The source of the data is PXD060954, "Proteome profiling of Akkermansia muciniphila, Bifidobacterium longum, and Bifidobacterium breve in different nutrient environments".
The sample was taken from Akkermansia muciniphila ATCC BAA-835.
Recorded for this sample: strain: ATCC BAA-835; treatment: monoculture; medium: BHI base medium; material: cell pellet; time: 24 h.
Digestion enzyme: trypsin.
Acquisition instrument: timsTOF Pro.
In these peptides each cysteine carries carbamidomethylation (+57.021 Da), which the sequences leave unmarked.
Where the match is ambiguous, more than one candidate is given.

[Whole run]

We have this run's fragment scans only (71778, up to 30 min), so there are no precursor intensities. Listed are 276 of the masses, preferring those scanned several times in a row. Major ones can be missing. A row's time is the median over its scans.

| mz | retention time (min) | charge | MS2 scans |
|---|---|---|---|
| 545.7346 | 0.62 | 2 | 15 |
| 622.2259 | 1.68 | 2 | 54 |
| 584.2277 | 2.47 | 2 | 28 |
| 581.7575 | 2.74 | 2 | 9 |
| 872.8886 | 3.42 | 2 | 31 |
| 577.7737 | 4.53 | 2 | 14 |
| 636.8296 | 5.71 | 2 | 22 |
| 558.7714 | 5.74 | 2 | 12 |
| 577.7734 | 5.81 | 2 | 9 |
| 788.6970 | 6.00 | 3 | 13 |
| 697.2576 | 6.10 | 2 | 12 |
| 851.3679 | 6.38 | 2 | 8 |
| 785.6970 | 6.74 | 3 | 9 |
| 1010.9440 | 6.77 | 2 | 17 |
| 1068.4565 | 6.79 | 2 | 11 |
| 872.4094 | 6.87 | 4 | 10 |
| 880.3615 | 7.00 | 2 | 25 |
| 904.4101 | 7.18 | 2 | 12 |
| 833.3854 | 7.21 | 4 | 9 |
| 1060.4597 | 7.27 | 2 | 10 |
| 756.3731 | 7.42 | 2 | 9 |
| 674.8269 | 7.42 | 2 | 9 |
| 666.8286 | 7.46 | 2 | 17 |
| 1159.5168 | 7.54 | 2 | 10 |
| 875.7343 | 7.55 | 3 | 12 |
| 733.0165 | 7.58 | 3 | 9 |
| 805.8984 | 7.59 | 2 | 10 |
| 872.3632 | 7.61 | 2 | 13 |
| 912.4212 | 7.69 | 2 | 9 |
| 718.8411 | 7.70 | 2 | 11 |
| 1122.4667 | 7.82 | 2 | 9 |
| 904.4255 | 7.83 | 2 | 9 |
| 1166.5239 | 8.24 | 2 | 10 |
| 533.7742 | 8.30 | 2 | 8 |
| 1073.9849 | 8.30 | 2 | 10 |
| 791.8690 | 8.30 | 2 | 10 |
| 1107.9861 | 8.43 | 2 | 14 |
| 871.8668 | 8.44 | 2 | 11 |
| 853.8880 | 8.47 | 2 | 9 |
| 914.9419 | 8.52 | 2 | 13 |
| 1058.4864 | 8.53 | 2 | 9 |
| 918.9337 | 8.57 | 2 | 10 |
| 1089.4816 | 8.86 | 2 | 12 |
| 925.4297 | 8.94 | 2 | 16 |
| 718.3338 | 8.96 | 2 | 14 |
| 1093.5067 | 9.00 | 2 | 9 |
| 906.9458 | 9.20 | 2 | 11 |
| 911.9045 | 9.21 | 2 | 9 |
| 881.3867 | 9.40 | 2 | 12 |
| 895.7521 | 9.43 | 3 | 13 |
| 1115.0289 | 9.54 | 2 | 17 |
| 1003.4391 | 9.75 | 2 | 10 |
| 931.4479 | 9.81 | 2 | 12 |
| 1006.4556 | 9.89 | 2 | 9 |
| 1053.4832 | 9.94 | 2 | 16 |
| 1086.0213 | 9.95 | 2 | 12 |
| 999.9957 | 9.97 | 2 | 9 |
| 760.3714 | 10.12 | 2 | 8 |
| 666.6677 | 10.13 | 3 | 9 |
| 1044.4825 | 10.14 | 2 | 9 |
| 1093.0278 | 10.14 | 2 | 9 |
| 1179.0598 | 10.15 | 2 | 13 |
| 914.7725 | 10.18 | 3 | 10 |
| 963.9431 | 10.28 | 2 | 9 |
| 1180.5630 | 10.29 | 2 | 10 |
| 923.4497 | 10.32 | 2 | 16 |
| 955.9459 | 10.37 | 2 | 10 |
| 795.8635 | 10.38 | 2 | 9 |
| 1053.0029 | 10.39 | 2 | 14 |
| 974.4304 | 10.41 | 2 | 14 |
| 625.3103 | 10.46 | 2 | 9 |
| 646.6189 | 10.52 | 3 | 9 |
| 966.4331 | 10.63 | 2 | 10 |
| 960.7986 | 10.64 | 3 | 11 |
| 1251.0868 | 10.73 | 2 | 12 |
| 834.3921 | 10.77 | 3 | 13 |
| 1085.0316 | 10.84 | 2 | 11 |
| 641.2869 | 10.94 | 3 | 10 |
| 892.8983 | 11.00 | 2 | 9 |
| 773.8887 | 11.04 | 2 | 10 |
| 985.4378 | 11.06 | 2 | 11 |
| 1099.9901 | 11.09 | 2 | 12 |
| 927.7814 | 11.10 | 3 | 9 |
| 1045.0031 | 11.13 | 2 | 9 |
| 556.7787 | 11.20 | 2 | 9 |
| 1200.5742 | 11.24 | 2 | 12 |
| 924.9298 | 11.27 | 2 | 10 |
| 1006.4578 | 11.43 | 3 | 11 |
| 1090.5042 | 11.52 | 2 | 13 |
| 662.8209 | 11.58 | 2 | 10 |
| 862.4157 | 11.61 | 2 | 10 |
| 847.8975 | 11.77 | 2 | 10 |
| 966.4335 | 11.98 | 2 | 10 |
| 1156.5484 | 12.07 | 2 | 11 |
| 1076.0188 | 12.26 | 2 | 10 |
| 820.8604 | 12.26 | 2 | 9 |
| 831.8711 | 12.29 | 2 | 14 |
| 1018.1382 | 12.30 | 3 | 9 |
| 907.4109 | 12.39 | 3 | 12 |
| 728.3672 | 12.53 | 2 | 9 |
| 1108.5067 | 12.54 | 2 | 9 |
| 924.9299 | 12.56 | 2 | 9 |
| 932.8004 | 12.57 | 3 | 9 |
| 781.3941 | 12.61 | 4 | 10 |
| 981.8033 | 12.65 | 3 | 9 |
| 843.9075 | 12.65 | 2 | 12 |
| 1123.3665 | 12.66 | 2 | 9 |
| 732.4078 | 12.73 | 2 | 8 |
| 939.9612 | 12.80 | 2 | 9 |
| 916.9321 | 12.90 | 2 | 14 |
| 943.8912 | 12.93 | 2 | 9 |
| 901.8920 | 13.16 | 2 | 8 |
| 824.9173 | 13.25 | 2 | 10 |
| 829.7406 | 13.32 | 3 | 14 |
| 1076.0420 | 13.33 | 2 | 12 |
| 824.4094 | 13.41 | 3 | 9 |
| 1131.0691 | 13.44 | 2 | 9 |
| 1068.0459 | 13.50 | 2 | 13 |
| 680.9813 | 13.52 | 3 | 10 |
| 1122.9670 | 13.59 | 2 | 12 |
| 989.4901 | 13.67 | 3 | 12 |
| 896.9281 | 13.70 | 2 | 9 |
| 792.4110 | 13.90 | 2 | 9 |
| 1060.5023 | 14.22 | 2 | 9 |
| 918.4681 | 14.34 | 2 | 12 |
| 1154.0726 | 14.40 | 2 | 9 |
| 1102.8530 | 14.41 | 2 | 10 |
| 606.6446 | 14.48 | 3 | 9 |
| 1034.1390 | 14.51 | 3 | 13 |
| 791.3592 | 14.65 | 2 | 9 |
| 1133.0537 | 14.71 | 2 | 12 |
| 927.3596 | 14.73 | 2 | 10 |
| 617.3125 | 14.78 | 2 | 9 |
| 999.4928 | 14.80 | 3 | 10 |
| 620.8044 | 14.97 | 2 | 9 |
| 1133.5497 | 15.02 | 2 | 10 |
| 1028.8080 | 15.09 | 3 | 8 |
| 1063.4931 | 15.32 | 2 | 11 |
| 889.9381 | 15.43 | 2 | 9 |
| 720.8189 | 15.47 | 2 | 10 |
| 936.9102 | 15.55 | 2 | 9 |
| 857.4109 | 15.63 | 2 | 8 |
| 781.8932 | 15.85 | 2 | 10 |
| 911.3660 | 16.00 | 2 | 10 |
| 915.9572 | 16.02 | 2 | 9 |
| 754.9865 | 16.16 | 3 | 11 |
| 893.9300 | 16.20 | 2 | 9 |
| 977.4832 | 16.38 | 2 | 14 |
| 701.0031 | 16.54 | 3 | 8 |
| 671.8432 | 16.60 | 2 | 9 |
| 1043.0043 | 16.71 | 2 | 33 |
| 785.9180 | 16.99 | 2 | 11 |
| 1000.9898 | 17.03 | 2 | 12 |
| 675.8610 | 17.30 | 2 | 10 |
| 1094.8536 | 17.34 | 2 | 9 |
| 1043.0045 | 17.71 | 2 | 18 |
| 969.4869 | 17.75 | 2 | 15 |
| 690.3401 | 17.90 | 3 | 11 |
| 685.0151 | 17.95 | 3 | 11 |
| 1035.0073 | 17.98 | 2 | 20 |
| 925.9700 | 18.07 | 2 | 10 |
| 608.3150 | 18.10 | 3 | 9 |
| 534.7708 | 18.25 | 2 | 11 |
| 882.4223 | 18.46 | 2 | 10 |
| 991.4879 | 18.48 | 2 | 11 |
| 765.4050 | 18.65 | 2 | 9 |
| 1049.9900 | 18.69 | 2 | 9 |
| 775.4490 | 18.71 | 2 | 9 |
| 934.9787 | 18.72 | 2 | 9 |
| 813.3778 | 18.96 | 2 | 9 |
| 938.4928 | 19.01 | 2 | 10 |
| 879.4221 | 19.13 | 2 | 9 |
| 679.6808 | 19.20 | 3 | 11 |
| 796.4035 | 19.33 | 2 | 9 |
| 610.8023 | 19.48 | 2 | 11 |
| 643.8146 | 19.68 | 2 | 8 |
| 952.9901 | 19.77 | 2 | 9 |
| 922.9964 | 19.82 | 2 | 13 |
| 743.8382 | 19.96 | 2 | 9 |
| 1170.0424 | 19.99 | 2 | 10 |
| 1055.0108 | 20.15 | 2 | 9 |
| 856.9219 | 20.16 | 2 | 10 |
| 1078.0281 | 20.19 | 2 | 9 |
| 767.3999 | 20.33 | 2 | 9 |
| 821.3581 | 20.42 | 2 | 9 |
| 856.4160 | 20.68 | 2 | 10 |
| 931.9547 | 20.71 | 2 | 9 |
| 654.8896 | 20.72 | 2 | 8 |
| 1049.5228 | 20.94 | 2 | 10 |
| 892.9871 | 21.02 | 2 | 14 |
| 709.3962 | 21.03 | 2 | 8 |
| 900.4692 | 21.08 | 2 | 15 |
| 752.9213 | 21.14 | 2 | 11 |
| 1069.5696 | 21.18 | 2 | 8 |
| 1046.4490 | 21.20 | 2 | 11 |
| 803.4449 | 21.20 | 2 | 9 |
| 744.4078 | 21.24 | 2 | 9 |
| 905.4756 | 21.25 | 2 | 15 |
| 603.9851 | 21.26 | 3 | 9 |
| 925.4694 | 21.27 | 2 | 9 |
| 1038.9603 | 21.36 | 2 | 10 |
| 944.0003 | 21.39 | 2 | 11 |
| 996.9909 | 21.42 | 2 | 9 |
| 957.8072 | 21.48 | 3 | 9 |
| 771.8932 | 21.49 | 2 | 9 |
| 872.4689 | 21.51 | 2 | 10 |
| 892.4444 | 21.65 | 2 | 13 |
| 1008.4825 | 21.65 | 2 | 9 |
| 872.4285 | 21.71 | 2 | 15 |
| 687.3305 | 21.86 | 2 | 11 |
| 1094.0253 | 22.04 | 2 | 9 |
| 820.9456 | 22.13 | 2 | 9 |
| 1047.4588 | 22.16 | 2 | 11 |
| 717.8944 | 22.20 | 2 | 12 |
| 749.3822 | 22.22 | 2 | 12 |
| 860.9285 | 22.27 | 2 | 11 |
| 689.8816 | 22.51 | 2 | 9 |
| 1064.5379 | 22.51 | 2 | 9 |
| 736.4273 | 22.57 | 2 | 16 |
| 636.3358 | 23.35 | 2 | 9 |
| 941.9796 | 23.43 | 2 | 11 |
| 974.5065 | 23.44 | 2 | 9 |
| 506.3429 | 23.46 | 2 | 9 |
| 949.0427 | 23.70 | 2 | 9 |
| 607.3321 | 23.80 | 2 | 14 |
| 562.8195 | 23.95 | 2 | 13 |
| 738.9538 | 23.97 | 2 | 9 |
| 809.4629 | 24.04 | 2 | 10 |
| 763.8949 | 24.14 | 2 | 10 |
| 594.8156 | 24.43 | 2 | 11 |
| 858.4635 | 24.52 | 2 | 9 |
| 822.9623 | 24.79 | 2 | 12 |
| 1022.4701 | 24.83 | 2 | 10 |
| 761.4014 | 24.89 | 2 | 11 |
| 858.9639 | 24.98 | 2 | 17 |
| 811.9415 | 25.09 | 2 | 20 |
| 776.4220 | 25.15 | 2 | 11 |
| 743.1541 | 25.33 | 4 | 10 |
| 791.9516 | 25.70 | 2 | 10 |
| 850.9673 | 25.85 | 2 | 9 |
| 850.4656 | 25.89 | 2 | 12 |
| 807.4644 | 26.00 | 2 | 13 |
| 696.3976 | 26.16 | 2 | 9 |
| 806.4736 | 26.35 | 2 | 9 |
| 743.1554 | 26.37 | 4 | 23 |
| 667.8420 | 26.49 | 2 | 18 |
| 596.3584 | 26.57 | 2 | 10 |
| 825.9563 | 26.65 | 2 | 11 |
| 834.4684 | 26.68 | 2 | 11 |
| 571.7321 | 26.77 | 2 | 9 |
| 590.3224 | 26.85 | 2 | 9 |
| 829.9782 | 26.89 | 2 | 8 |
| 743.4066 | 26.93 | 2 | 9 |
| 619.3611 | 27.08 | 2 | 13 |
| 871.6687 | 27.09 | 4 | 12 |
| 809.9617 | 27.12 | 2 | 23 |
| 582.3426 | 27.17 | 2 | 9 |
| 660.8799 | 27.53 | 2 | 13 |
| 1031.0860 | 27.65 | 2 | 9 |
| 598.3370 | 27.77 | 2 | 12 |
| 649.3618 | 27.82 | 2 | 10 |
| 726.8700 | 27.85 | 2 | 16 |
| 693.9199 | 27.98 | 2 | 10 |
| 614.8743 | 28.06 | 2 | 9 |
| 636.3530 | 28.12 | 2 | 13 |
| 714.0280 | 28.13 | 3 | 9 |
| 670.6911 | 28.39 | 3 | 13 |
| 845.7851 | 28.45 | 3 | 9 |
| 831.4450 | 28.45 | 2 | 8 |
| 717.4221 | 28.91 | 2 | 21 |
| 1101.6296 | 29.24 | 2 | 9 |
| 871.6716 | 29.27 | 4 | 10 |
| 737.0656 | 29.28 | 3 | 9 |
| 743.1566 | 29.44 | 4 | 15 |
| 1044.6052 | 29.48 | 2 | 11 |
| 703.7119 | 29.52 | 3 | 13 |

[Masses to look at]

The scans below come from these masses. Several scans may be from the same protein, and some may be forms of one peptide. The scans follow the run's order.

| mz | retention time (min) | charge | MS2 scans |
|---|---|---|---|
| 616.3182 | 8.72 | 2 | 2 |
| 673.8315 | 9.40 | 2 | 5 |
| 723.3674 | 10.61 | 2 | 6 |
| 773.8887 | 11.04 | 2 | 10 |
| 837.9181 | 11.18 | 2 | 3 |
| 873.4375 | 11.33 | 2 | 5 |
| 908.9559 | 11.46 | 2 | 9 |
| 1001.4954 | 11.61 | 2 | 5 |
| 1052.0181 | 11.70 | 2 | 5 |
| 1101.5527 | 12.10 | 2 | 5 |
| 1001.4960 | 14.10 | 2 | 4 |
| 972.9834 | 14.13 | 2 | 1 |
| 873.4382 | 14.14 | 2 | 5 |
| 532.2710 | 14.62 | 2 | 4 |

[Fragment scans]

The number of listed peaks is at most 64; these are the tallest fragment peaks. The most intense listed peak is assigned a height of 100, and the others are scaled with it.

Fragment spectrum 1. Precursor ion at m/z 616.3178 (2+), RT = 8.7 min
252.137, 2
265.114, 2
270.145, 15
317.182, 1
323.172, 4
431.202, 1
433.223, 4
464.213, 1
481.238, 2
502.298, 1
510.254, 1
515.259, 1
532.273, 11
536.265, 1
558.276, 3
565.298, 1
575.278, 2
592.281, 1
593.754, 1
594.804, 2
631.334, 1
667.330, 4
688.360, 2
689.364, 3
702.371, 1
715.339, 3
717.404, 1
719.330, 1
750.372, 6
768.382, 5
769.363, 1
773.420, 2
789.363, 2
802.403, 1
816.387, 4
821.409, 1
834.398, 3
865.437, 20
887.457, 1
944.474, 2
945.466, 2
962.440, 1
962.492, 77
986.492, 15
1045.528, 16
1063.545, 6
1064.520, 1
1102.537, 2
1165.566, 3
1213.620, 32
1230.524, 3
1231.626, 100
Ion assignments: 667.330 y6 | 768.382 y7 | 865.437 y8 | 433.223 y8^2 | 962.492 y9 | 1063.545 y10 | 532.273 y10^2 | 270.145 b3 | 565.298 b6 | 750.372 b8 | 821.409 b9 | 944.474 y9-H2O | 945.466 y9-NH3 | 1045.528 y10-H2O | 252.137 b3-H2O | 1231.626 p | 464.213 internal QAYT | 481.238 internal PPTGQ
Candidates, best first:
1. PATPPTGQAYTK 99%
Source protein: Outer membrane autotransporter barrel domain protein (Amuc_0687, B2UPY9)

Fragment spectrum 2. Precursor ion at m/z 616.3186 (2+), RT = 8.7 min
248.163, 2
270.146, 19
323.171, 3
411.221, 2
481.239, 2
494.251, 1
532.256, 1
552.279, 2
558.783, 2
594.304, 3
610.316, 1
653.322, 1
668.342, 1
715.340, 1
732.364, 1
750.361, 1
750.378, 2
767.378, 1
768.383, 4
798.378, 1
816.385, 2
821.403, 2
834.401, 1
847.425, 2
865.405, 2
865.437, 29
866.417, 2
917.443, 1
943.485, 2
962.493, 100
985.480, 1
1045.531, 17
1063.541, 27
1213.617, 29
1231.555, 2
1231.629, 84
The same precursor as scan 1 and at about the same time. Shared peaks include that scan's b3, b8, b9, y7, y8, y9 and y10.
Ion assignments: 248.163 y2 | 411.221 y3 | 610.316 y5 | 768.383 y7 | 865.437 y8 | 962.493 y9 | 1063.541 y10 | 270.146 b3 | 750.378 b8 | 821.403 b9 | 847.425 y8-H2O | 1045.531 y10-H2O | 558.783 y11-H2O^2 | 732.364 b8-H2O | 1231.629 p | 481.239 internal PPTGQ | 552.279 internal PPTGQA
Candidates, best first:
1. PATPPTGQAYTK 99%
Source protein: Outer membrane autotransporter barrel domain protein (Amuc_0687, B2UPY9)

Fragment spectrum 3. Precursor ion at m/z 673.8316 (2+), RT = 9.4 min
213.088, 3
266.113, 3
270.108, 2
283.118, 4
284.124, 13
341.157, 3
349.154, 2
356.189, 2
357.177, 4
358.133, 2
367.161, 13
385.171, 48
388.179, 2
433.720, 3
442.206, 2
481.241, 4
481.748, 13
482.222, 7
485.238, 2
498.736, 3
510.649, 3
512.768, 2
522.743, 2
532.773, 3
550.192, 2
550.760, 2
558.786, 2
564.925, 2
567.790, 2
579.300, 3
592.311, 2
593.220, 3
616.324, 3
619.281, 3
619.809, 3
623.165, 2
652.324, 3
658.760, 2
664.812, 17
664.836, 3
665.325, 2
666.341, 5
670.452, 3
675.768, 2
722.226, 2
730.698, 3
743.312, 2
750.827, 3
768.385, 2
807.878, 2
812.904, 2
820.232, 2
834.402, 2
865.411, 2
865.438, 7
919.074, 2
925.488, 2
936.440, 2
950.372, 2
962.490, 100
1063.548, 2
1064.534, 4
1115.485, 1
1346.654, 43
Compared with scan 2, the neutral mass is about 115.03 Da heavier. The peaks in common include that scan's y7, y8, y9 and y10. Moved by the same mass: scan 2's b3 to 385.171 (b4 here), b8 to 865.411 (b9 here), b9 to 936.440 (b10 here).
Ion assignments: 768.385 y7 | 865.438 y8 | 962.490 y9 | 481.748 y9^2 | 1063.548 y10 | 567.790 y11^2 | 616.324 y12^2 | 213.088 b2 | 284.124 b3 | 385.171 b4 | 482.222 b5 | 865.411 b9 | 936.440 b10 | 592.311 y5-H2O | 558.786 y11-H2O^2 | 266.113 b3-H2O | 367.161 b4-H2O | 357.177 a4 | 664.836 p-H2O^2 | 665.325 p-NH3^2 | 1346.654 p | 481.241 internal PPTGQ
Candidates, best first:
1. DPATPPTGQAYTK 99%
Source protein: Outer membrane autotransporter barrel domain protein (Amuc_0687, B2UPY9)

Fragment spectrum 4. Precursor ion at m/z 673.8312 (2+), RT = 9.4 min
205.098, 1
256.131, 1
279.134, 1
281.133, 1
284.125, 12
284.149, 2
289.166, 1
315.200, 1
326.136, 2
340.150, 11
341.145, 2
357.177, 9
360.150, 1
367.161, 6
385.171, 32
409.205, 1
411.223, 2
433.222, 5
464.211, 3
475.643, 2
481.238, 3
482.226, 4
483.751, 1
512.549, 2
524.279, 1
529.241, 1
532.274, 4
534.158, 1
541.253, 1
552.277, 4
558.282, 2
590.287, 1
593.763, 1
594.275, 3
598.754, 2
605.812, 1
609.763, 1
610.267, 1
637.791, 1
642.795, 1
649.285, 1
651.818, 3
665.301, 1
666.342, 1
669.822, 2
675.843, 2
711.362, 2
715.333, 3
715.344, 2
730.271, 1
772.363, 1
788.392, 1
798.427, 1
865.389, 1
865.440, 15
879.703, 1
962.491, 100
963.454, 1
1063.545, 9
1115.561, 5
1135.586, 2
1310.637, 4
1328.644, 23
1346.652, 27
Same precursor as scan 3 and at about the same time. Recurring here: scan 3's b3, b4, b5, y8, y9 and y10.
Ion assignments: 411.223 y3 | 865.440 y8 | 433.222 y8^2 | 962.491 y9 | 1063.545 y10 | 532.274 y10^2 | 284.125 b3 | 385.171 b4 | 482.226 b5 | 367.161 b4-H2O | 464.211 b5-H2O | 256.131 a3 | 357.177 a4 | 1346.652 p | 481.238 internal PPTGQ | 552.277 internal PPTGQA
Candidates, best first:
1. DPATPPTGQAYTK 90%
Source protein: Outer membrane autotransporter barrel domain protein (Amuc_0687, B2UPY9)

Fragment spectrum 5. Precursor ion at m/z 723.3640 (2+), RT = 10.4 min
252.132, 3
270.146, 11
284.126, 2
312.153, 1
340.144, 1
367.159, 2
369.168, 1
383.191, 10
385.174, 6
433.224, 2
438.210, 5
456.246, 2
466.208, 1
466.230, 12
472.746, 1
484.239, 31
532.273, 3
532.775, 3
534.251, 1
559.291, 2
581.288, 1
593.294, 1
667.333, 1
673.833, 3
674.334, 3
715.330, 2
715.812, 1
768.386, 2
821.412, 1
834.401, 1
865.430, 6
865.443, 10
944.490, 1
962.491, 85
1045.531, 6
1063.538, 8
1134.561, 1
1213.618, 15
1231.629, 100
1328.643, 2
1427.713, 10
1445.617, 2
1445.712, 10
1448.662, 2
Against scan 3, this peptide measures about 99.06 Da heavier. Recurring here: that scan's y7, y8, y9 and y10. Moved by the same mass: scan 3's b2 to 312.153 (b3 here), b3 to 383.191 (b4 here), b4 to 484.239 (b5 here), b5 to 581.288 (b6 here).
Ion assignments: 667.333 y6 | 768.386 y7 | 865.443 y8 | 433.224 y8^2 | 962.491 y9 | 1063.538 y10 | 532.273 y10^2 | 1231.629 y12 | 673.833 y13^2 | 312.153 b3 | 383.191 b4 | 484.239 b5 | 581.288 b6 | 593.294 y5-NH3 | 944.490 y9-H2O | 472.746 y9-H2O^2 | 1045.531 y10-H2O | 1213.618 y12-H2O | 1328.643 y13-H2O | 466.230 b5-H2O | 456.246 a5 | 252.132 internal PAT-H2O | 270.146 internal PAT | 284.126 internal DPA | 532.775 y10^2+i | 674.334 y13^2+i
Candidates, best first:
1. VDPATPPTGQAYTK 99%
Source protein: Outer membrane autotransporter barrel domain protein (Amuc_0687, B2UPY9)

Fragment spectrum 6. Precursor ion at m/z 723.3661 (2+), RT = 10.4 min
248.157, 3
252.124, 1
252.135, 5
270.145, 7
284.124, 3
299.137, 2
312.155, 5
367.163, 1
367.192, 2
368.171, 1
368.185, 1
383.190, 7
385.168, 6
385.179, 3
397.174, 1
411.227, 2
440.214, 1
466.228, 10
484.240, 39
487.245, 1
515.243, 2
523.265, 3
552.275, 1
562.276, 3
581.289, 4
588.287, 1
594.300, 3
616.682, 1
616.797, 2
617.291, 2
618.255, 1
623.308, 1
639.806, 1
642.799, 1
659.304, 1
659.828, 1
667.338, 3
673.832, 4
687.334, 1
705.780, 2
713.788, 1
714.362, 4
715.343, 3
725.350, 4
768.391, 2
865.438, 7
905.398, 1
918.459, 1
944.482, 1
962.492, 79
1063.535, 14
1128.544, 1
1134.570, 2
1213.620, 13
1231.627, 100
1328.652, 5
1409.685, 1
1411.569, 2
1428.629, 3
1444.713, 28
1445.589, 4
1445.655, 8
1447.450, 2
Same precursor as scan 5 and at about the same time. Recurring here: scan 5's b6, y6, y7, y8, y9, y10, y12 and y13^2.
Ion assignments: 248.157 y2 | 411.227 y3 | 667.338 y6 | 768.391 y7 | 865.438 y8 | 962.492 y9 | 1063.535 y10 | 1134.570 y11 | 1231.627 y12 | 673.832 y13^2 | 312.155 b3 | 383.190 b4 | 484.240 b5 | 581.289 b6 | 944.482 y9-H2O | 523.265 y10-H2O^2 | 1213.620 y12-H2O | 1328.652 y13-H2O | 466.228 b5-H2O | 714.362 p-H2O^2 | 252.135 internal PAT-H2O | 270.145 internal PAT | 284.124 internal DPA | 385.168 internal DPAT | 552.275 internal PPTGQA
Candidates, best first:
1. VDPATPPTGQAYTK 99%
Source protein: Outer membrane autotransporter barrel domain protein (Amuc_0687, B2UPY9)

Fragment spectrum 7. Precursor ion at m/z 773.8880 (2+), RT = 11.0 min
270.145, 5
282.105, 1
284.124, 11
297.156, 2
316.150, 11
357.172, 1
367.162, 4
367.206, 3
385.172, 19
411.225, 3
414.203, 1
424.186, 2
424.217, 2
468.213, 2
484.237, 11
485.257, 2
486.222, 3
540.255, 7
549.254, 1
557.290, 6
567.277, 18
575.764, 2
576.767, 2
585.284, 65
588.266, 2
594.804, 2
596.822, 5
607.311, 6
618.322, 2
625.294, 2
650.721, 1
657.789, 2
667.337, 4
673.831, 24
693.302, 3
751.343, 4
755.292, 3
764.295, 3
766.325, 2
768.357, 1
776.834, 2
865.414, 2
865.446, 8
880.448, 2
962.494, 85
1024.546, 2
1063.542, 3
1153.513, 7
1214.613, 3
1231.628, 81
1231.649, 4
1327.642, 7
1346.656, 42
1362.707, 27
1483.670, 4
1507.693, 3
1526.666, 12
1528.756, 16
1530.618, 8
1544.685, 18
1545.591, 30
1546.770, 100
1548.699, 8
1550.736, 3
Against scan 6, the neutral mass is about 101.04 Da heavier. The peaks in common include scan 6's y3, y6, y8, y9, y10, y12 and y13^2. Shifted by that mass: that scan's b4 to 484.237 (b5 here), b5 to 585.284 (b6 here).
Ion assignments: 411.225 y3 | 667.337 y6 | 865.446 y8 | 962.494 y9 | 1063.542 y10 | 1231.628 y12 | 1346.656 y13 | 673.831 y13^2 | 316.150 b3 | 484.237 b5 | 585.284 b6 | 880.448 b9 | 424.217 y8-H2O^2 | 1214.613 y12-NH3 | 607.311 y12-H2O^2 | 567.277 b6-H2O | 557.290 a6 | 1546.770 p | 270.145 internal PAT | 284.124 internal DPA | 385.172 internal DPAT
Candidates, best first:
1. TVDPATPPTGQAYTK 99%
Source protein: Outer membrane autotransporter barrel domain protein (Amuc_0687, B2UPY9)

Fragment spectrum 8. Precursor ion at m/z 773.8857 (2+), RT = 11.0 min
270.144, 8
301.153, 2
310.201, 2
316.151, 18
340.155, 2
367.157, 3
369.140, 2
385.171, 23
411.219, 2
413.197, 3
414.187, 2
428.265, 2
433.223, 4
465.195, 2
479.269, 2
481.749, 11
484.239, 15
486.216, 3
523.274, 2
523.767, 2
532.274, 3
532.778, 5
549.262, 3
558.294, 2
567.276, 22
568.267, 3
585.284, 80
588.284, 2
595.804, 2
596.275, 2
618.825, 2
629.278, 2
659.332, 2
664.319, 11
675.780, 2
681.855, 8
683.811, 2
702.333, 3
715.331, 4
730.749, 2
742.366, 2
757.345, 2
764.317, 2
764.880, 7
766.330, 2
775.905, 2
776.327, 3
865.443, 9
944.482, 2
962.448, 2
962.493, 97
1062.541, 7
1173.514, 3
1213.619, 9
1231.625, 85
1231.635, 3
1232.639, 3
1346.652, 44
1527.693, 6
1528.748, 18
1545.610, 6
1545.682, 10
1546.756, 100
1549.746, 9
The same precursor as scan 7 and at about the same time. The peaks in common include that scan's b3, b5, b6, y3, y8, y9, y12 and y13.
Ion assignments: 411.219 y3 | 865.443 y8 | 433.223 y8^2 | 962.493 y9 | 481.749 y9^2 | 532.274 y10^2 | 1231.635 y12 | 1346.652 y13 | 316.151 b3 | 413.197 b4 | 484.239 b5 | 585.284 b6 | 944.482 y9-H2O | 523.274 y10-H2O^2 | 523.767 y10-NH3^2 | 1213.619 y12-H2O | 567.276 b6-H2O | 664.319 b7-H2O | 764.880 p-H2O^2 | 270.144 internal PAT | 385.171 internal DPAT | 1232.639 y12+i
Candidates, best first:
1. TVDPATPPTGQAYTK 99%
Source protein: Outer membrane autotransporter barrel domain protein (Amuc_0687, B2UPY9)

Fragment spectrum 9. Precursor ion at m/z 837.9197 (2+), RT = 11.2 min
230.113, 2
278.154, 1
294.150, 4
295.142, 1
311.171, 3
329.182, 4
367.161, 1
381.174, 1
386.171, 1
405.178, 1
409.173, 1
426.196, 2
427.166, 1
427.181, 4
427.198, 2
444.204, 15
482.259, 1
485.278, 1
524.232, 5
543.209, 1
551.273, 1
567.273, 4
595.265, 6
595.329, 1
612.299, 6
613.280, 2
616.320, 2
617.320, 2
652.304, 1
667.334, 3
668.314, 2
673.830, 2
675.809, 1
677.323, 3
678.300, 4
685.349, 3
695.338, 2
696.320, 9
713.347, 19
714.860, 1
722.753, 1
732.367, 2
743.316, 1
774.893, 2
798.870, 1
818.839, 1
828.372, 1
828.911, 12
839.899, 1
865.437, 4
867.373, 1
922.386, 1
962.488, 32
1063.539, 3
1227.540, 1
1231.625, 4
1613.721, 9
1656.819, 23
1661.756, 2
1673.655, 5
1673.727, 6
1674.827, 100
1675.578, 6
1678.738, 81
Against scan 7, this peptide measures about 128.06 Da heavier. Shared peaks include scan 7's y6, y8, y9, y10, y12 and y13^2. Moved by the same mass: that scan's b3 to 444.204 (b4 here), b5 to 612.299 (b6 here), b6 to 713.347 (b7 here).
Ion assignments: 482.259 y4 | 667.334 y6 | 865.437 y8 | 962.488 y9 | 1063.539 y10 | 1231.625 y12 | 616.320 y12^2 | 673.830 y13^2 | 230.113 b2 | 329.182 b3 | 444.204 b4 | 612.299 b6 | 713.347 b7 | 714.860 y14-NH3^2 | 311.171 b3-H2O | 426.196 b4-H2O | 427.181 b4-NH3 | 524.232 b5-NH3 | 595.265 b6-NH3 | 695.338 b7-H2O | 696.320 b7-NH3 | 685.349 a7 | 828.911 p-H2O^2 | 1674.827 p
Candidates, best first:
1. QTVDPATPPTGQAYTK 99%
Source protein: Outer membrane autotransporter barrel domain protein (Amuc_0687, B2UPY9)

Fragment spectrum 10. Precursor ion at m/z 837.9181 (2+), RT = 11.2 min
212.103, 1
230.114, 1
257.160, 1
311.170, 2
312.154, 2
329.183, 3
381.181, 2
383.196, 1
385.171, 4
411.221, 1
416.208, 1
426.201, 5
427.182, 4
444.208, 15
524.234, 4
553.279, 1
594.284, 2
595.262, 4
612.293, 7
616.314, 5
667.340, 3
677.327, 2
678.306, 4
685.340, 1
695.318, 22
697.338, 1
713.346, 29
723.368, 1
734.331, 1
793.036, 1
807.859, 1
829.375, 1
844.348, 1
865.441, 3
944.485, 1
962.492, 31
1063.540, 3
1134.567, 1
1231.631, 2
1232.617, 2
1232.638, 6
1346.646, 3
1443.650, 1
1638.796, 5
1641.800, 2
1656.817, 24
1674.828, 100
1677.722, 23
Same precursor as scan 9 and at about the same time. Shared peaks include that scan's b6, b7, y6, y8, y9, y10, y12 and y12^2.
Ion assignments: 411.221 y3 | 667.340 y6 | 865.441 y8 | 962.492 y9 | 1063.540 y10 | 1134.567 y11 | 1231.631 y12 | 616.314 y12^2 | 1346.646 y13 | 723.368 y14^2 | 230.114 b2 | 329.183 b3 | 444.208 b4 | 612.293 b6 | 713.346 b7 | 944.485 y9-H2O | 212.103 b2-H2O | 311.170 b3-H2O | 312.154 b3-NH3 | 426.201 b4-H2O | 427.182 b4-NH3 | 524.234 b5-NH3 | 594.284 b6-H2O | 595.262 b6-NH3 | 1674.828 p | 385.171 internal DPAT
Candidates, best first:
1. QTVDPATPPTGQAYTK 99%
Source protein: Outer membrane autotransporter barrel domain protein (Amuc_0687, B2UPY9)

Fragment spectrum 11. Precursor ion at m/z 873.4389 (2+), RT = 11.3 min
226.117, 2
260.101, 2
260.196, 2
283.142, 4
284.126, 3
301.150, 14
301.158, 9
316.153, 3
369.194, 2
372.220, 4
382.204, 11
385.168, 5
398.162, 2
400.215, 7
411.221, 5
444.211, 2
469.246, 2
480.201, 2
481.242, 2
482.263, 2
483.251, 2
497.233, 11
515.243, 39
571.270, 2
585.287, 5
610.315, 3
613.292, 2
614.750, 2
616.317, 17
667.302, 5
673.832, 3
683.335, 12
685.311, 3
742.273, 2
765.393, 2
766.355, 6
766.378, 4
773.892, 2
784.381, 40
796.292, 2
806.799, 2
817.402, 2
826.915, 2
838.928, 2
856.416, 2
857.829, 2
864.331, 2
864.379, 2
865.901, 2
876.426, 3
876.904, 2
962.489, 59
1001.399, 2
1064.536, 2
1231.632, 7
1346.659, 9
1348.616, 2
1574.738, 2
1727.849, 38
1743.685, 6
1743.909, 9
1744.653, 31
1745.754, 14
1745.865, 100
Compared with scan 9, this peptide measures about 71.04 Da heavier. Recurring here: that scan's y4, y9, y12, y12^2 and y13^2. Moved by the same mass: scan 9's b2 to 301.150 (b3 here), b3 to 400.215 (b4 here), b4 to 515.243 (b5 here), b6 to 683.335 (b7 here), b7 to 784.381 (b8 here).
Ion assignments: 411.221 y3 | 482.263 y4 | 610.315 y5 | 962.489 y9 | 1231.632 y12 | 616.317 y12^2 | 1346.659 y13 | 673.832 y13^2 | 773.892 y15^2 | 301.150 b3 | 400.215 b4 | 515.243 b5 | 683.335 b7 | 784.381 b8 | 283.142 b3-H2O | 284.126 b3-NH3 | 382.204 b4-H2O | 497.233 b5-H2O | 766.378 b8-H2O | 372.220 a4 | 1745.865 p | 385.168 internal DPAT | 444.211 internal QTVD | 481.242 internal PPTGQ
Candidates, best first:
1. AQTVDPATPPTGQAYTK 99%
Source protein: Outer membrane autotransporter barrel domain protein (Amuc_0687, B2UPY9)

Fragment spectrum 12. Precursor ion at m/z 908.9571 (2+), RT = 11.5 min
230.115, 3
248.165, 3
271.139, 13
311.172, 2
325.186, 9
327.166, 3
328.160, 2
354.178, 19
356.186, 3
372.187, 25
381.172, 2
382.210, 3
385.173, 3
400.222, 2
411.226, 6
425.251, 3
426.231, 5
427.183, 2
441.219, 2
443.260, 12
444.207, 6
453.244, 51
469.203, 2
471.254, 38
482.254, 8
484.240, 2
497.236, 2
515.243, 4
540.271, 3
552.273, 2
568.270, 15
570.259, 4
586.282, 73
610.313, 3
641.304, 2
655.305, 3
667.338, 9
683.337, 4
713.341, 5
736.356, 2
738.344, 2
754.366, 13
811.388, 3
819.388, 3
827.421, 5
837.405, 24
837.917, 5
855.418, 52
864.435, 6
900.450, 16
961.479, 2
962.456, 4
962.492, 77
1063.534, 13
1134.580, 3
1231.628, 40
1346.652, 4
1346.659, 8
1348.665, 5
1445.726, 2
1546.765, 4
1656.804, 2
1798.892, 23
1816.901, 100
Against scan 11, the neutral mass is about 71.04 Da heavier. Shared peaks include scan 11's y3, y4, y5, y9, y12 and y13. Moved by the same mass: that scan's b3 to 372.187 (b4 here), b4 to 471.254 (b5 here), b5 to 586.282 (b6 here), b7 to 754.366 (b8 here), b8 to 855.418 (b9 here).
Ion assignments: 248.165 y2 | 411.226 y3 | 482.254 y4 | 610.313 y5 | 667.338 y6 | 962.492 y9 | 1063.534 y10 | 1134.580 y11 | 1231.628 y12 | 1346.659 y13 | 1445.726 y14 | 1546.765 y15 | 837.917 y16^2 | 271.139 b3 | 372.187 b4 | 471.254 b5 | 586.282 b6 | 683.337 b7 | 754.366 b8 | 855.418 b9 | 1656.804 y16-H2O | 864.435 y17-H2O^2 | 354.178 b4-H2O | 453.244 b5-H2O | 568.270 b6-H2O | 736.356 b8-H2O | 837.405 b9-H2O | 443.260 a5 | 827.421 a9 | 900.450 p-NH3^2 | 1816.901 p | 230.115 internal QT | 385.173 internal DPAT | 444.207 internal QTVD | 552.273 internal PPTGQA
Candidates, best first:
1. AAQTVDPATPPTGQAYTK 99%
Source protein: Outer membrane autotransporter barrel domain protein (Amuc_0687, B2UPY9)

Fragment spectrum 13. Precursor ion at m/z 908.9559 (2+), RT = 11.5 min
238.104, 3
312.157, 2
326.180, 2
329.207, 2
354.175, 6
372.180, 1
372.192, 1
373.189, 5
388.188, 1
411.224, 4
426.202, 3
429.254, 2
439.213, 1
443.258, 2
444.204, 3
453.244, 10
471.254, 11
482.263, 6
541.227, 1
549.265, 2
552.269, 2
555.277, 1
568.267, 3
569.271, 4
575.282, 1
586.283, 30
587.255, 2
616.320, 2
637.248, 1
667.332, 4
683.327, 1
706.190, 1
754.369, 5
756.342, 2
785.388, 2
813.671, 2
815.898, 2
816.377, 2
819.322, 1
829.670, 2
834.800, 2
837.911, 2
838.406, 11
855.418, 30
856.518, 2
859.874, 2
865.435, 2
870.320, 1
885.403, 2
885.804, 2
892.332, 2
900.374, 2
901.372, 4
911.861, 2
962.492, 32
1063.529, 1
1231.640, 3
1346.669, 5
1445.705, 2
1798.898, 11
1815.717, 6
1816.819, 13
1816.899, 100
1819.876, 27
Same precursor as scan 12 and at about the same time. Recurring here: that scan's y4, y6, y9, y10, y12, y13, y14 and y16^2.
Ion assignments: 411.224 y3 | 482.263 y4 | 667.332 y6 | 865.435 y8 | 962.492 y9 | 1063.529 y10 | 1231.640 y12 | 616.320 y12^2 | 1346.669 y13 | 1445.705 y14 | 837.911 y16^2 | 372.192 b4 | 471.254 b5 | 586.283 b6 | 683.327 b7 | 754.369 b8 | 855.418 b9 | 354.175 b4-H2O | 453.244 b5-H2O | 568.267 b6-H2O | 838.406 b9-NH3 | 443.258 a5 | 1816.899 p | 312.157 internal VDP
Candidates, best first:
1. AAQTVDPATPPTGQAYTK 99%
Source protein: Outer membrane autotransporter barrel domain protein (Amuc_0687, B2UPY9)

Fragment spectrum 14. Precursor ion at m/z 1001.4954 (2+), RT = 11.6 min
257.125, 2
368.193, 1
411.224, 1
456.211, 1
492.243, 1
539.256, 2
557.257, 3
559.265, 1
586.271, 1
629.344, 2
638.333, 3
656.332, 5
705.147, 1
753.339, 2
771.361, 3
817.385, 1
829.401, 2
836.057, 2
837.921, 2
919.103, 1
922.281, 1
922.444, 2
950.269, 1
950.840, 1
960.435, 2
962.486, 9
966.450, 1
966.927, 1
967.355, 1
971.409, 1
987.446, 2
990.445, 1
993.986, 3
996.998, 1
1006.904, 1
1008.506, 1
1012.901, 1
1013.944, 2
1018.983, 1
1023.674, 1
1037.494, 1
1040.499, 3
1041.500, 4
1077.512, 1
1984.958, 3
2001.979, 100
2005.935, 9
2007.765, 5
Relative to scan 12, the neutral mass is about 185.08 Da heavier. The peaks in common include that scan's y3, y9 and y16^2. Shifted by that mass: that scan's b4 to 557.257 (b6 here), b5 to 656.332 (b7 here), b6 to 771.361 (b8 here), b9 to 1040.499 (b11 here).
Ion assignments: 411.224 y3 | 962.486 y9 | 837.921 y16^2 | 257.125 b3 | 557.257 b6 | 656.332 b7 | 771.361 b8 | 1040.499 b11 | 829.401 y16-NH3^2 | 539.256 b6-H2O | 638.333 b7-H2O | 753.339 b8-H2O | 2001.979 p
Candidates, best first:
1. GQAAQTVDPATPPTGQAYTK 90%
Source protein: Outer membrane autotransporter barrel domain protein (Amuc_0687, B2UPY9)

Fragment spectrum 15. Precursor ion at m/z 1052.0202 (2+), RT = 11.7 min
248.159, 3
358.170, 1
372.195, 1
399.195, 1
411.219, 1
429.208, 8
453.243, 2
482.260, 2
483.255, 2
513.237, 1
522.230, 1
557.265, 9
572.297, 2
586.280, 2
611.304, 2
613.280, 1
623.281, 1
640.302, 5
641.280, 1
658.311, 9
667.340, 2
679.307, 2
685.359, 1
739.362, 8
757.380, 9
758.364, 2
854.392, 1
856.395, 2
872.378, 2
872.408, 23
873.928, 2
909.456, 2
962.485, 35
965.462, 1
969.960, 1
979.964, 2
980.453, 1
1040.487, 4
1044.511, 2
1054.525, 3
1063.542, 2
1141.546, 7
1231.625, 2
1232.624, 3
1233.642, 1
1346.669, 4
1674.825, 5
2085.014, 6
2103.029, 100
Relative to scan 14, this peptide measures about 101.05 Da heavier. The peaks in common include scan 14's y3 and y9. Moved by the same mass: that scan's b3 to 358.170 (b4 here), b6 to 658.311 (b7 here), b7 to 757.380 (b8 here), b8 to 872.408 (b9 here), b11 to 1141.546 (b12 here).
Ion assignments: 248.159 y2 | 411.219 y3 | 482.260 y4 | 667.340 y6 | 962.485 y9 | 1063.542 y10 | 1231.625 y12 | 1346.669 y13 | 1674.825 y16 | 358.170 b4 | 429.208 b5 | 557.265 b6 | 658.311 b7 | 757.380 b8 | 872.408 b9 | 1040.487 b11 | 1141.546 b12 | 640.302 b7-H2O | 641.280 b7-NH3 | 739.362 b8-H2O | 854.392 b9-H2O | 2103.029 p | 399.195 internal QAAQ | 1232.624 y12+i
Candidates, best first:
1. TGQAAQTVDPATPPTGQAYTK 99%
Source protein: Outer membrane autotransporter barrel domain protein (Amuc_0687, B2UPY9)

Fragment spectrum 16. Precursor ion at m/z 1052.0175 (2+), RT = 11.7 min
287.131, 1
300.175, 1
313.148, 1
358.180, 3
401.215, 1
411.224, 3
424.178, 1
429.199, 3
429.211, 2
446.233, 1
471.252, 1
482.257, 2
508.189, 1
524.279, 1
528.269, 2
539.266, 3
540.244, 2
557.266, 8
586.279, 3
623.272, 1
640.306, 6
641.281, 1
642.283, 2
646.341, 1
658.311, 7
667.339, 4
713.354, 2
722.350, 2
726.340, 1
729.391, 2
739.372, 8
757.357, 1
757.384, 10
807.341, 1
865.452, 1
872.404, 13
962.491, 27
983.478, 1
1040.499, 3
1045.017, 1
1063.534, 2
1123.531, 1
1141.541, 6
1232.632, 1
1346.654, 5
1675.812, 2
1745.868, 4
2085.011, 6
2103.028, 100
The same precursor as scan 15 and at about the same time. Recurring here: that scan's b11, b12, y3, y4, y6, y9, y10 and y13.
Ion assignments: 411.224 y3 | 482.257 y4 | 667.339 y6 | 865.452 y8 | 962.491 y9 | 1063.534 y10 | 1346.654 y13 | 1745.868 y17 | 287.131 b3 | 429.211 b5 | 557.266 b6 | 658.311 b7 | 757.384 b8 | 872.404 b9 | 1040.499 b11 | 1141.541 b12 | 539.266 b6-H2O | 540.244 b6-NH3 | 640.306 b7-H2O | 641.281 b7-NH3 | 739.372 b8-H2O | 1123.531 b12-H2O | 1675.812 b18-NH3 | 401.215 a5 | 729.391 a8 | 2103.028 p
Candidates, best first:
1. TGQAAQTVDPATPPTGQAYTK 99%
Source protein: Outer membrane autotransporter barrel domain protein (Amuc_0687, B2UPY9)

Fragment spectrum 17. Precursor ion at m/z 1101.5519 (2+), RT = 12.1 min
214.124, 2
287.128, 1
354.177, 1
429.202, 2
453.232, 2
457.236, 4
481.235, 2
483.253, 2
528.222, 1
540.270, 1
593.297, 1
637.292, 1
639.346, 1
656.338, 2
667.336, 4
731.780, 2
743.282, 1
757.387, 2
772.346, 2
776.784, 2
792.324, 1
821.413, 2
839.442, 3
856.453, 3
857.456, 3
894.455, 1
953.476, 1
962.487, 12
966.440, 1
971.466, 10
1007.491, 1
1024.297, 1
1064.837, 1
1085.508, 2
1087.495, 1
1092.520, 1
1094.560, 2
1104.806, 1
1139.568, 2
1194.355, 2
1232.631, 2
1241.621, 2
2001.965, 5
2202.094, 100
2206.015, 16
Compared with scan 15, the neutral mass is about 99.06 Da heavier. Recurring here: scan 15's y6 and y9. Shifted by that mass: scan 15's b4 to 457.236 (b5 here), b6 to 656.338 (b7 here), b7 to 757.387 (b8 here), b8 to 856.453 (b9 here), b9 to 971.466 (b10 here).
Ion assignments: 667.336 y6 | 962.487 y9 | 2001.965 y20 | 457.236 b5 | 656.338 b7 | 757.387 b8 | 856.453 b9 | 971.466 b10 | 1139.568 b12 | 593.297 y5-NH3 | 839.442 b9-NH3 | 953.476 b10-H2O | 2202.094 p | 481.235 internal PPTGQ
Candidates, best first:
1. VTGQAAQTVDPATPPTGQAYTK 90%
Source protein: Outer membrane autotransporter barrel domain protein (Amuc_0687, B2UPY9)

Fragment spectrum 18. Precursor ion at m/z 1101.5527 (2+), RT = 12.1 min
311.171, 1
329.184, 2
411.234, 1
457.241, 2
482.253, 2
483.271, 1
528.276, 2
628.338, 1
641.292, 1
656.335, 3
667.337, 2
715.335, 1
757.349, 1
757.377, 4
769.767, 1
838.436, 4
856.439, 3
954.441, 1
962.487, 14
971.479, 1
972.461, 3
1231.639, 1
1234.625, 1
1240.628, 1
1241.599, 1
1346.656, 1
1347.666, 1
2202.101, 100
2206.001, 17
The same precursor as scan 17 and at about the same time. Recurring here: that scan's b5, b7, b8, b9, b10, y6 and y9.
Ion assignments: 482.253 y4 | 667.337 y6 | 962.487 y9 | 1231.639 y12 | 1346.656 y13 | 457.241 b5 | 528.276 b6 | 656.335 b7 | 757.377 b8 | 856.439 b9 | 971.479 b10 | 1240.628 b13 | 838.436 b9-H2O | 954.441 b10-NH3 | 628.338 a7 | 2202.101 p | 1347.666 y13+i
Candidates, best first:
1. VTGQAAQTVDPATPPTGQAYTK 90%
Source protein: Outer membrane autotransporter barrel domain protein (Amuc_0687, B2UPY9)

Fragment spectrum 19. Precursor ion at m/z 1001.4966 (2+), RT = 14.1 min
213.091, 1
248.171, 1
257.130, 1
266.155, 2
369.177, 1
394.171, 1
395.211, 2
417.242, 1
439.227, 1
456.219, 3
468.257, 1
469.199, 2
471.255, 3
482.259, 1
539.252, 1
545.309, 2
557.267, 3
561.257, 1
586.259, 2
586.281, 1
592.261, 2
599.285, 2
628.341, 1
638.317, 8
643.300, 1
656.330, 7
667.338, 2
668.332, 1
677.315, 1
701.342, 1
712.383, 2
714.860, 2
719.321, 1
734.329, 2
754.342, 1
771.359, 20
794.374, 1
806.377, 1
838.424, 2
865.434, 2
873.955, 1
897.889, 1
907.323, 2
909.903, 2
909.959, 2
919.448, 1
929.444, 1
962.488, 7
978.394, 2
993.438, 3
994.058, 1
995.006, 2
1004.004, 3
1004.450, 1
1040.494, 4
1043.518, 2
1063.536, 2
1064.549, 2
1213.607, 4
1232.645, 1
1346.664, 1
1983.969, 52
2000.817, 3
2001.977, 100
Same precursor as scan 14, but 2 min later. Recurring here: that scan's b6, b7, b8, b11 and y9.
Ion assignments: 482.259 y4 | 667.338 y6 | 865.434 y8 | 962.488 y9 | 1063.536 y10 | 1346.664 y13 | 456.219 b5 | 557.267 b6 | 656.330 b7 | 771.359 b8 | 1040.494 b11 | 1213.607 y12-H2O | 714.860 y14-NH3^2 | 539.252 b6-H2O | 638.317 b7-H2O | 754.342 b8-NH3 | 628.341 a7 | 2001.977 p | 1064.549 y10+i
Candidates, best first:
1. GQAAQTVDPATPPTGQAYTK 90%
Source protein: Outer membrane autotransporter barrel domain protein (Amuc_0687, B2UPY9)

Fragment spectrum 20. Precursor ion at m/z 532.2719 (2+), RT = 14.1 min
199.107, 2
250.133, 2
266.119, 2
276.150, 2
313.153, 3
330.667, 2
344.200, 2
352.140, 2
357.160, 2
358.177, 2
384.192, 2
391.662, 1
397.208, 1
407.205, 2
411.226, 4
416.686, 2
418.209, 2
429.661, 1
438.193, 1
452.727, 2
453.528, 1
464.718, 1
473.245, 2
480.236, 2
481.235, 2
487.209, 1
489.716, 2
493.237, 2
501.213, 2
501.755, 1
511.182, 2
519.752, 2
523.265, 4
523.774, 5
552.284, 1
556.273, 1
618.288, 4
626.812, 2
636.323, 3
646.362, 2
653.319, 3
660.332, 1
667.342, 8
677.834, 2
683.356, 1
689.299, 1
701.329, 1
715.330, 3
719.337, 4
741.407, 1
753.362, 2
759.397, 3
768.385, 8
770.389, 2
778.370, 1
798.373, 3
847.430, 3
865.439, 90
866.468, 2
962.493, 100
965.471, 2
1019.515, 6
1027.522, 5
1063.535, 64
Compared with scan 1, this peptide measures about 168.09 Da lighter. The peaks in common include that scan's y6, y7, y8 and y9. Moved by the same mass: scan 1's b6 to 397.208 (b4 here), b9 to 653.319 (b7 here).
Ion assignments: 411.226 y3 | 667.342 y6 | 768.385 y7 | 865.439 y8 | 962.493 y9 | 199.107 b2 | 397.208 b4 | 653.319 b7 | 847.430 y8-H2O | 473.245 y9-NH3^2 | 798.373 b8-H2O | 523.265 p-H2O^2 | 1063.535 p | 618.288 internal PTGQAY
Candidates, best first:
1. TPPTGQAYTK 98%
Source protein: Outer membrane autotransporter barrel domain protein (Amuc_0687, B2UPY9)

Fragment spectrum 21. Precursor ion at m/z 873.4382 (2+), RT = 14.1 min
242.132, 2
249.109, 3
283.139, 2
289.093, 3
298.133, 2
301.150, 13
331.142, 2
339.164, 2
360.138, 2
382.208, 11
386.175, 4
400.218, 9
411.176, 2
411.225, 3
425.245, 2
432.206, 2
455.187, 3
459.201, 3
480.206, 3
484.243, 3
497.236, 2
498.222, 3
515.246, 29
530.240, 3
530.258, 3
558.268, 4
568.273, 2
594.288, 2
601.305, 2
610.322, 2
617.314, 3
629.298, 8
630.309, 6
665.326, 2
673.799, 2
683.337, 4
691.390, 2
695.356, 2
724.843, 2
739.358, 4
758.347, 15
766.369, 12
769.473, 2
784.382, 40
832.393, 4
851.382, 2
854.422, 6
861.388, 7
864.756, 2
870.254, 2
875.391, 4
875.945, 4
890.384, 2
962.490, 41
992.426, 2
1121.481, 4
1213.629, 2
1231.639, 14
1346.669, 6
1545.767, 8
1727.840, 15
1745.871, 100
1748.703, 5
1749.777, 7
The same precursor as scan 11, but 3 min later. Recurring here: that scan's b5, b7, b8, y3, y5, y9, y12 and y13.
Ion assignments: 411.225 y3 | 610.322 y5 | 962.490 y9 | 1231.639 y12 | 1346.669 y13 | 301.150 b3 | 400.218 b4 | 515.246 b5 | 683.337 b7 | 784.382 b8 | 1213.629 y12-H2O | 283.139 b3-H2O | 382.208 b4-H2O | 497.236 b5-H2O | 498.222 b5-NH3 | 594.288 b6-H2O | 665.326 b7-H2O | 766.369 b8-H2O | 1745.871 p
Candidates, best first:
1. AQTVDPATPPTGQAYTK 90%
Source protein: Outer membrane autotransporter barrel domain protein (Amuc_0687, B2UPY9)

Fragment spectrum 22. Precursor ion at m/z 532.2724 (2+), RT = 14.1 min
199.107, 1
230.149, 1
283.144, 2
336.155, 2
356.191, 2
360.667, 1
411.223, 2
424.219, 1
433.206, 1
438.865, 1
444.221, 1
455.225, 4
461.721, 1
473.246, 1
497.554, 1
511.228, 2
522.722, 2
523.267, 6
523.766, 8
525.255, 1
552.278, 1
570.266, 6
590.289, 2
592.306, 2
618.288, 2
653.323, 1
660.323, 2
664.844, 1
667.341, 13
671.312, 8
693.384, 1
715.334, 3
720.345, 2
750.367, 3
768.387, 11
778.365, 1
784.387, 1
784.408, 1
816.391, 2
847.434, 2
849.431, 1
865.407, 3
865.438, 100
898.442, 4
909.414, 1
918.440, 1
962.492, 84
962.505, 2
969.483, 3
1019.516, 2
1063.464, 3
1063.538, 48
Same precursor as scan 20 and at about the same time. The peaks in common include scan 20's b2, b7, y3, y6, y7, y8 and y9.
Ion assignments: 411.223 y3 | 667.341 y6 | 768.387 y7 | 865.438 y8 | 962.492 y9 | 199.107 b2 | 653.323 b7 | 816.391 b8 | 230.149 y2-H2O | 592.306 y5-H2O | 847.434 y8-H2O | 424.219 y8-H2O^2 | 523.267 p-H2O^2 | 523.766 p-NH3^2 | 1063.538 p | 336.155 internal AYT | 455.225 internal PTGQA | 552.278 internal PPTGQA | 618.288 internal PTGQAY
Candidates, best first:
1. TPPTGQAYTK 99%
Source protein: Outer membrane autotransporter barrel domain protein (Amuc_0687, B2UPY9)

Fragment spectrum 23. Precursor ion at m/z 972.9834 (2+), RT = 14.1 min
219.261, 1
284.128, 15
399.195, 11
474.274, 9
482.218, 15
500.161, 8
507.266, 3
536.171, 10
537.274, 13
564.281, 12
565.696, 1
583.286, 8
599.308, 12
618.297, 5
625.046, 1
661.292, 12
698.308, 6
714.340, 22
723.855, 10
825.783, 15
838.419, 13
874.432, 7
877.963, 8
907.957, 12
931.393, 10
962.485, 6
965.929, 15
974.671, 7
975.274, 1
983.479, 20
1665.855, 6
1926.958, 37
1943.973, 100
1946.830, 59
Compared with scan 14, the neutral mass is about 57.02 Da lighter. Recurring here: that scan's y9. Shifted by that mass: scan 14's b7 to 599.308 (b6 here), b8 to 714.340 (b7 here), b11 to 983.479 (b10 here).
Ion assignments: 962.485 y9 | 399.195 b4 | 599.308 b6 | 714.340 b7 | 983.479 b10
Candidates, best first:
1. QAAQTVDPATPPTGQAYTK 50%
Source protein: Outer membrane autotransporter barrel domain protein (Amuc_0687, B2UPY9), if the peptide is right

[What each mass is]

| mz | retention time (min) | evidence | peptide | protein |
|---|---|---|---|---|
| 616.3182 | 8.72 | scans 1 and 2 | PATPPTGQAYTK | Outer membrane autotransporter barrel domain protein (B2UPY9) |
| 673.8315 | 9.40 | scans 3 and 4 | DPATPPTGQAYTK | Outer membrane autotransporter barrel domain protein (B2UPY9) |
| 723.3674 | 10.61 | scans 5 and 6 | VDPATPPTGQAYTK | Outer membrane autotransporter barrel domain protein (B2UPY9) |
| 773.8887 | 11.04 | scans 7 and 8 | TVDPATPPTGQAYTK | Outer membrane autotransporter barrel domain protein (B2UPY9) |
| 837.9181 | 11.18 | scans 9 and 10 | QTVDPATPPTGQAYTK | Outer membrane autotransporter barrel domain protein (B2UPY9) |
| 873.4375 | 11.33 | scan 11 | AQTVDPATPPTGQAYTK | Outer membrane autotransporter barrel domain protein (B2UPY9) |
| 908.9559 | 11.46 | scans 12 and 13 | AAQTVDPATPPTGQAYTK | Outer membrane autotransporter barrel domain protein (B2UPY9) |
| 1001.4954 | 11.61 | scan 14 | GQAAQTVDPATPPTGQAYTK | Outer membrane autotransporter barrel domain protein (B2UPY9) |
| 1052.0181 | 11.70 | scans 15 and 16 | TGQAAQTVDPATPPTGQAYTK | Outer membrane autotransporter barrel domain protein (B2UPY9) |
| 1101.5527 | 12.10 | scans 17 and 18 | VTGQAAQTVDPATPPTGQAYTK | Outer membrane autotransporter barrel domain protein (B2UPY9) |
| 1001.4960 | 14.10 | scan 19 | GQAAQTVDPATPPTGQAYTK | Outer membrane autotransporter barrel domain protein (B2UPY9) |
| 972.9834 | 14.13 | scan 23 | QAAQTVDPATPPTGQAYTK (uncertain) | Outer membrane autotransporter barrel domain protein (B2UPY9), if the peptide is right |
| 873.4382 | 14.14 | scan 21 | AQTVDPATPPTGQAYTK | Outer membrane autotransporter barrel domain protein (B2UPY9) |
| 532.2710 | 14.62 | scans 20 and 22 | TPPTGQAYTK | Outer membrane autotransporter barrel domain protein (B2UPY9) |

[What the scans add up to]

- Scans 1, 2, 3, 4, 5, 6, 7, 8, 9, 10, 11, 12, 13, 14, 15, 16, 17, 18, 19, 20, 21 and 22: 11 peptides of Outer membrane autotransporter barrel domain protein (Amuc_0687, B2UPY9). These scans cover residues 170-191 of its 1044 residues. Scan 23 may belong here too.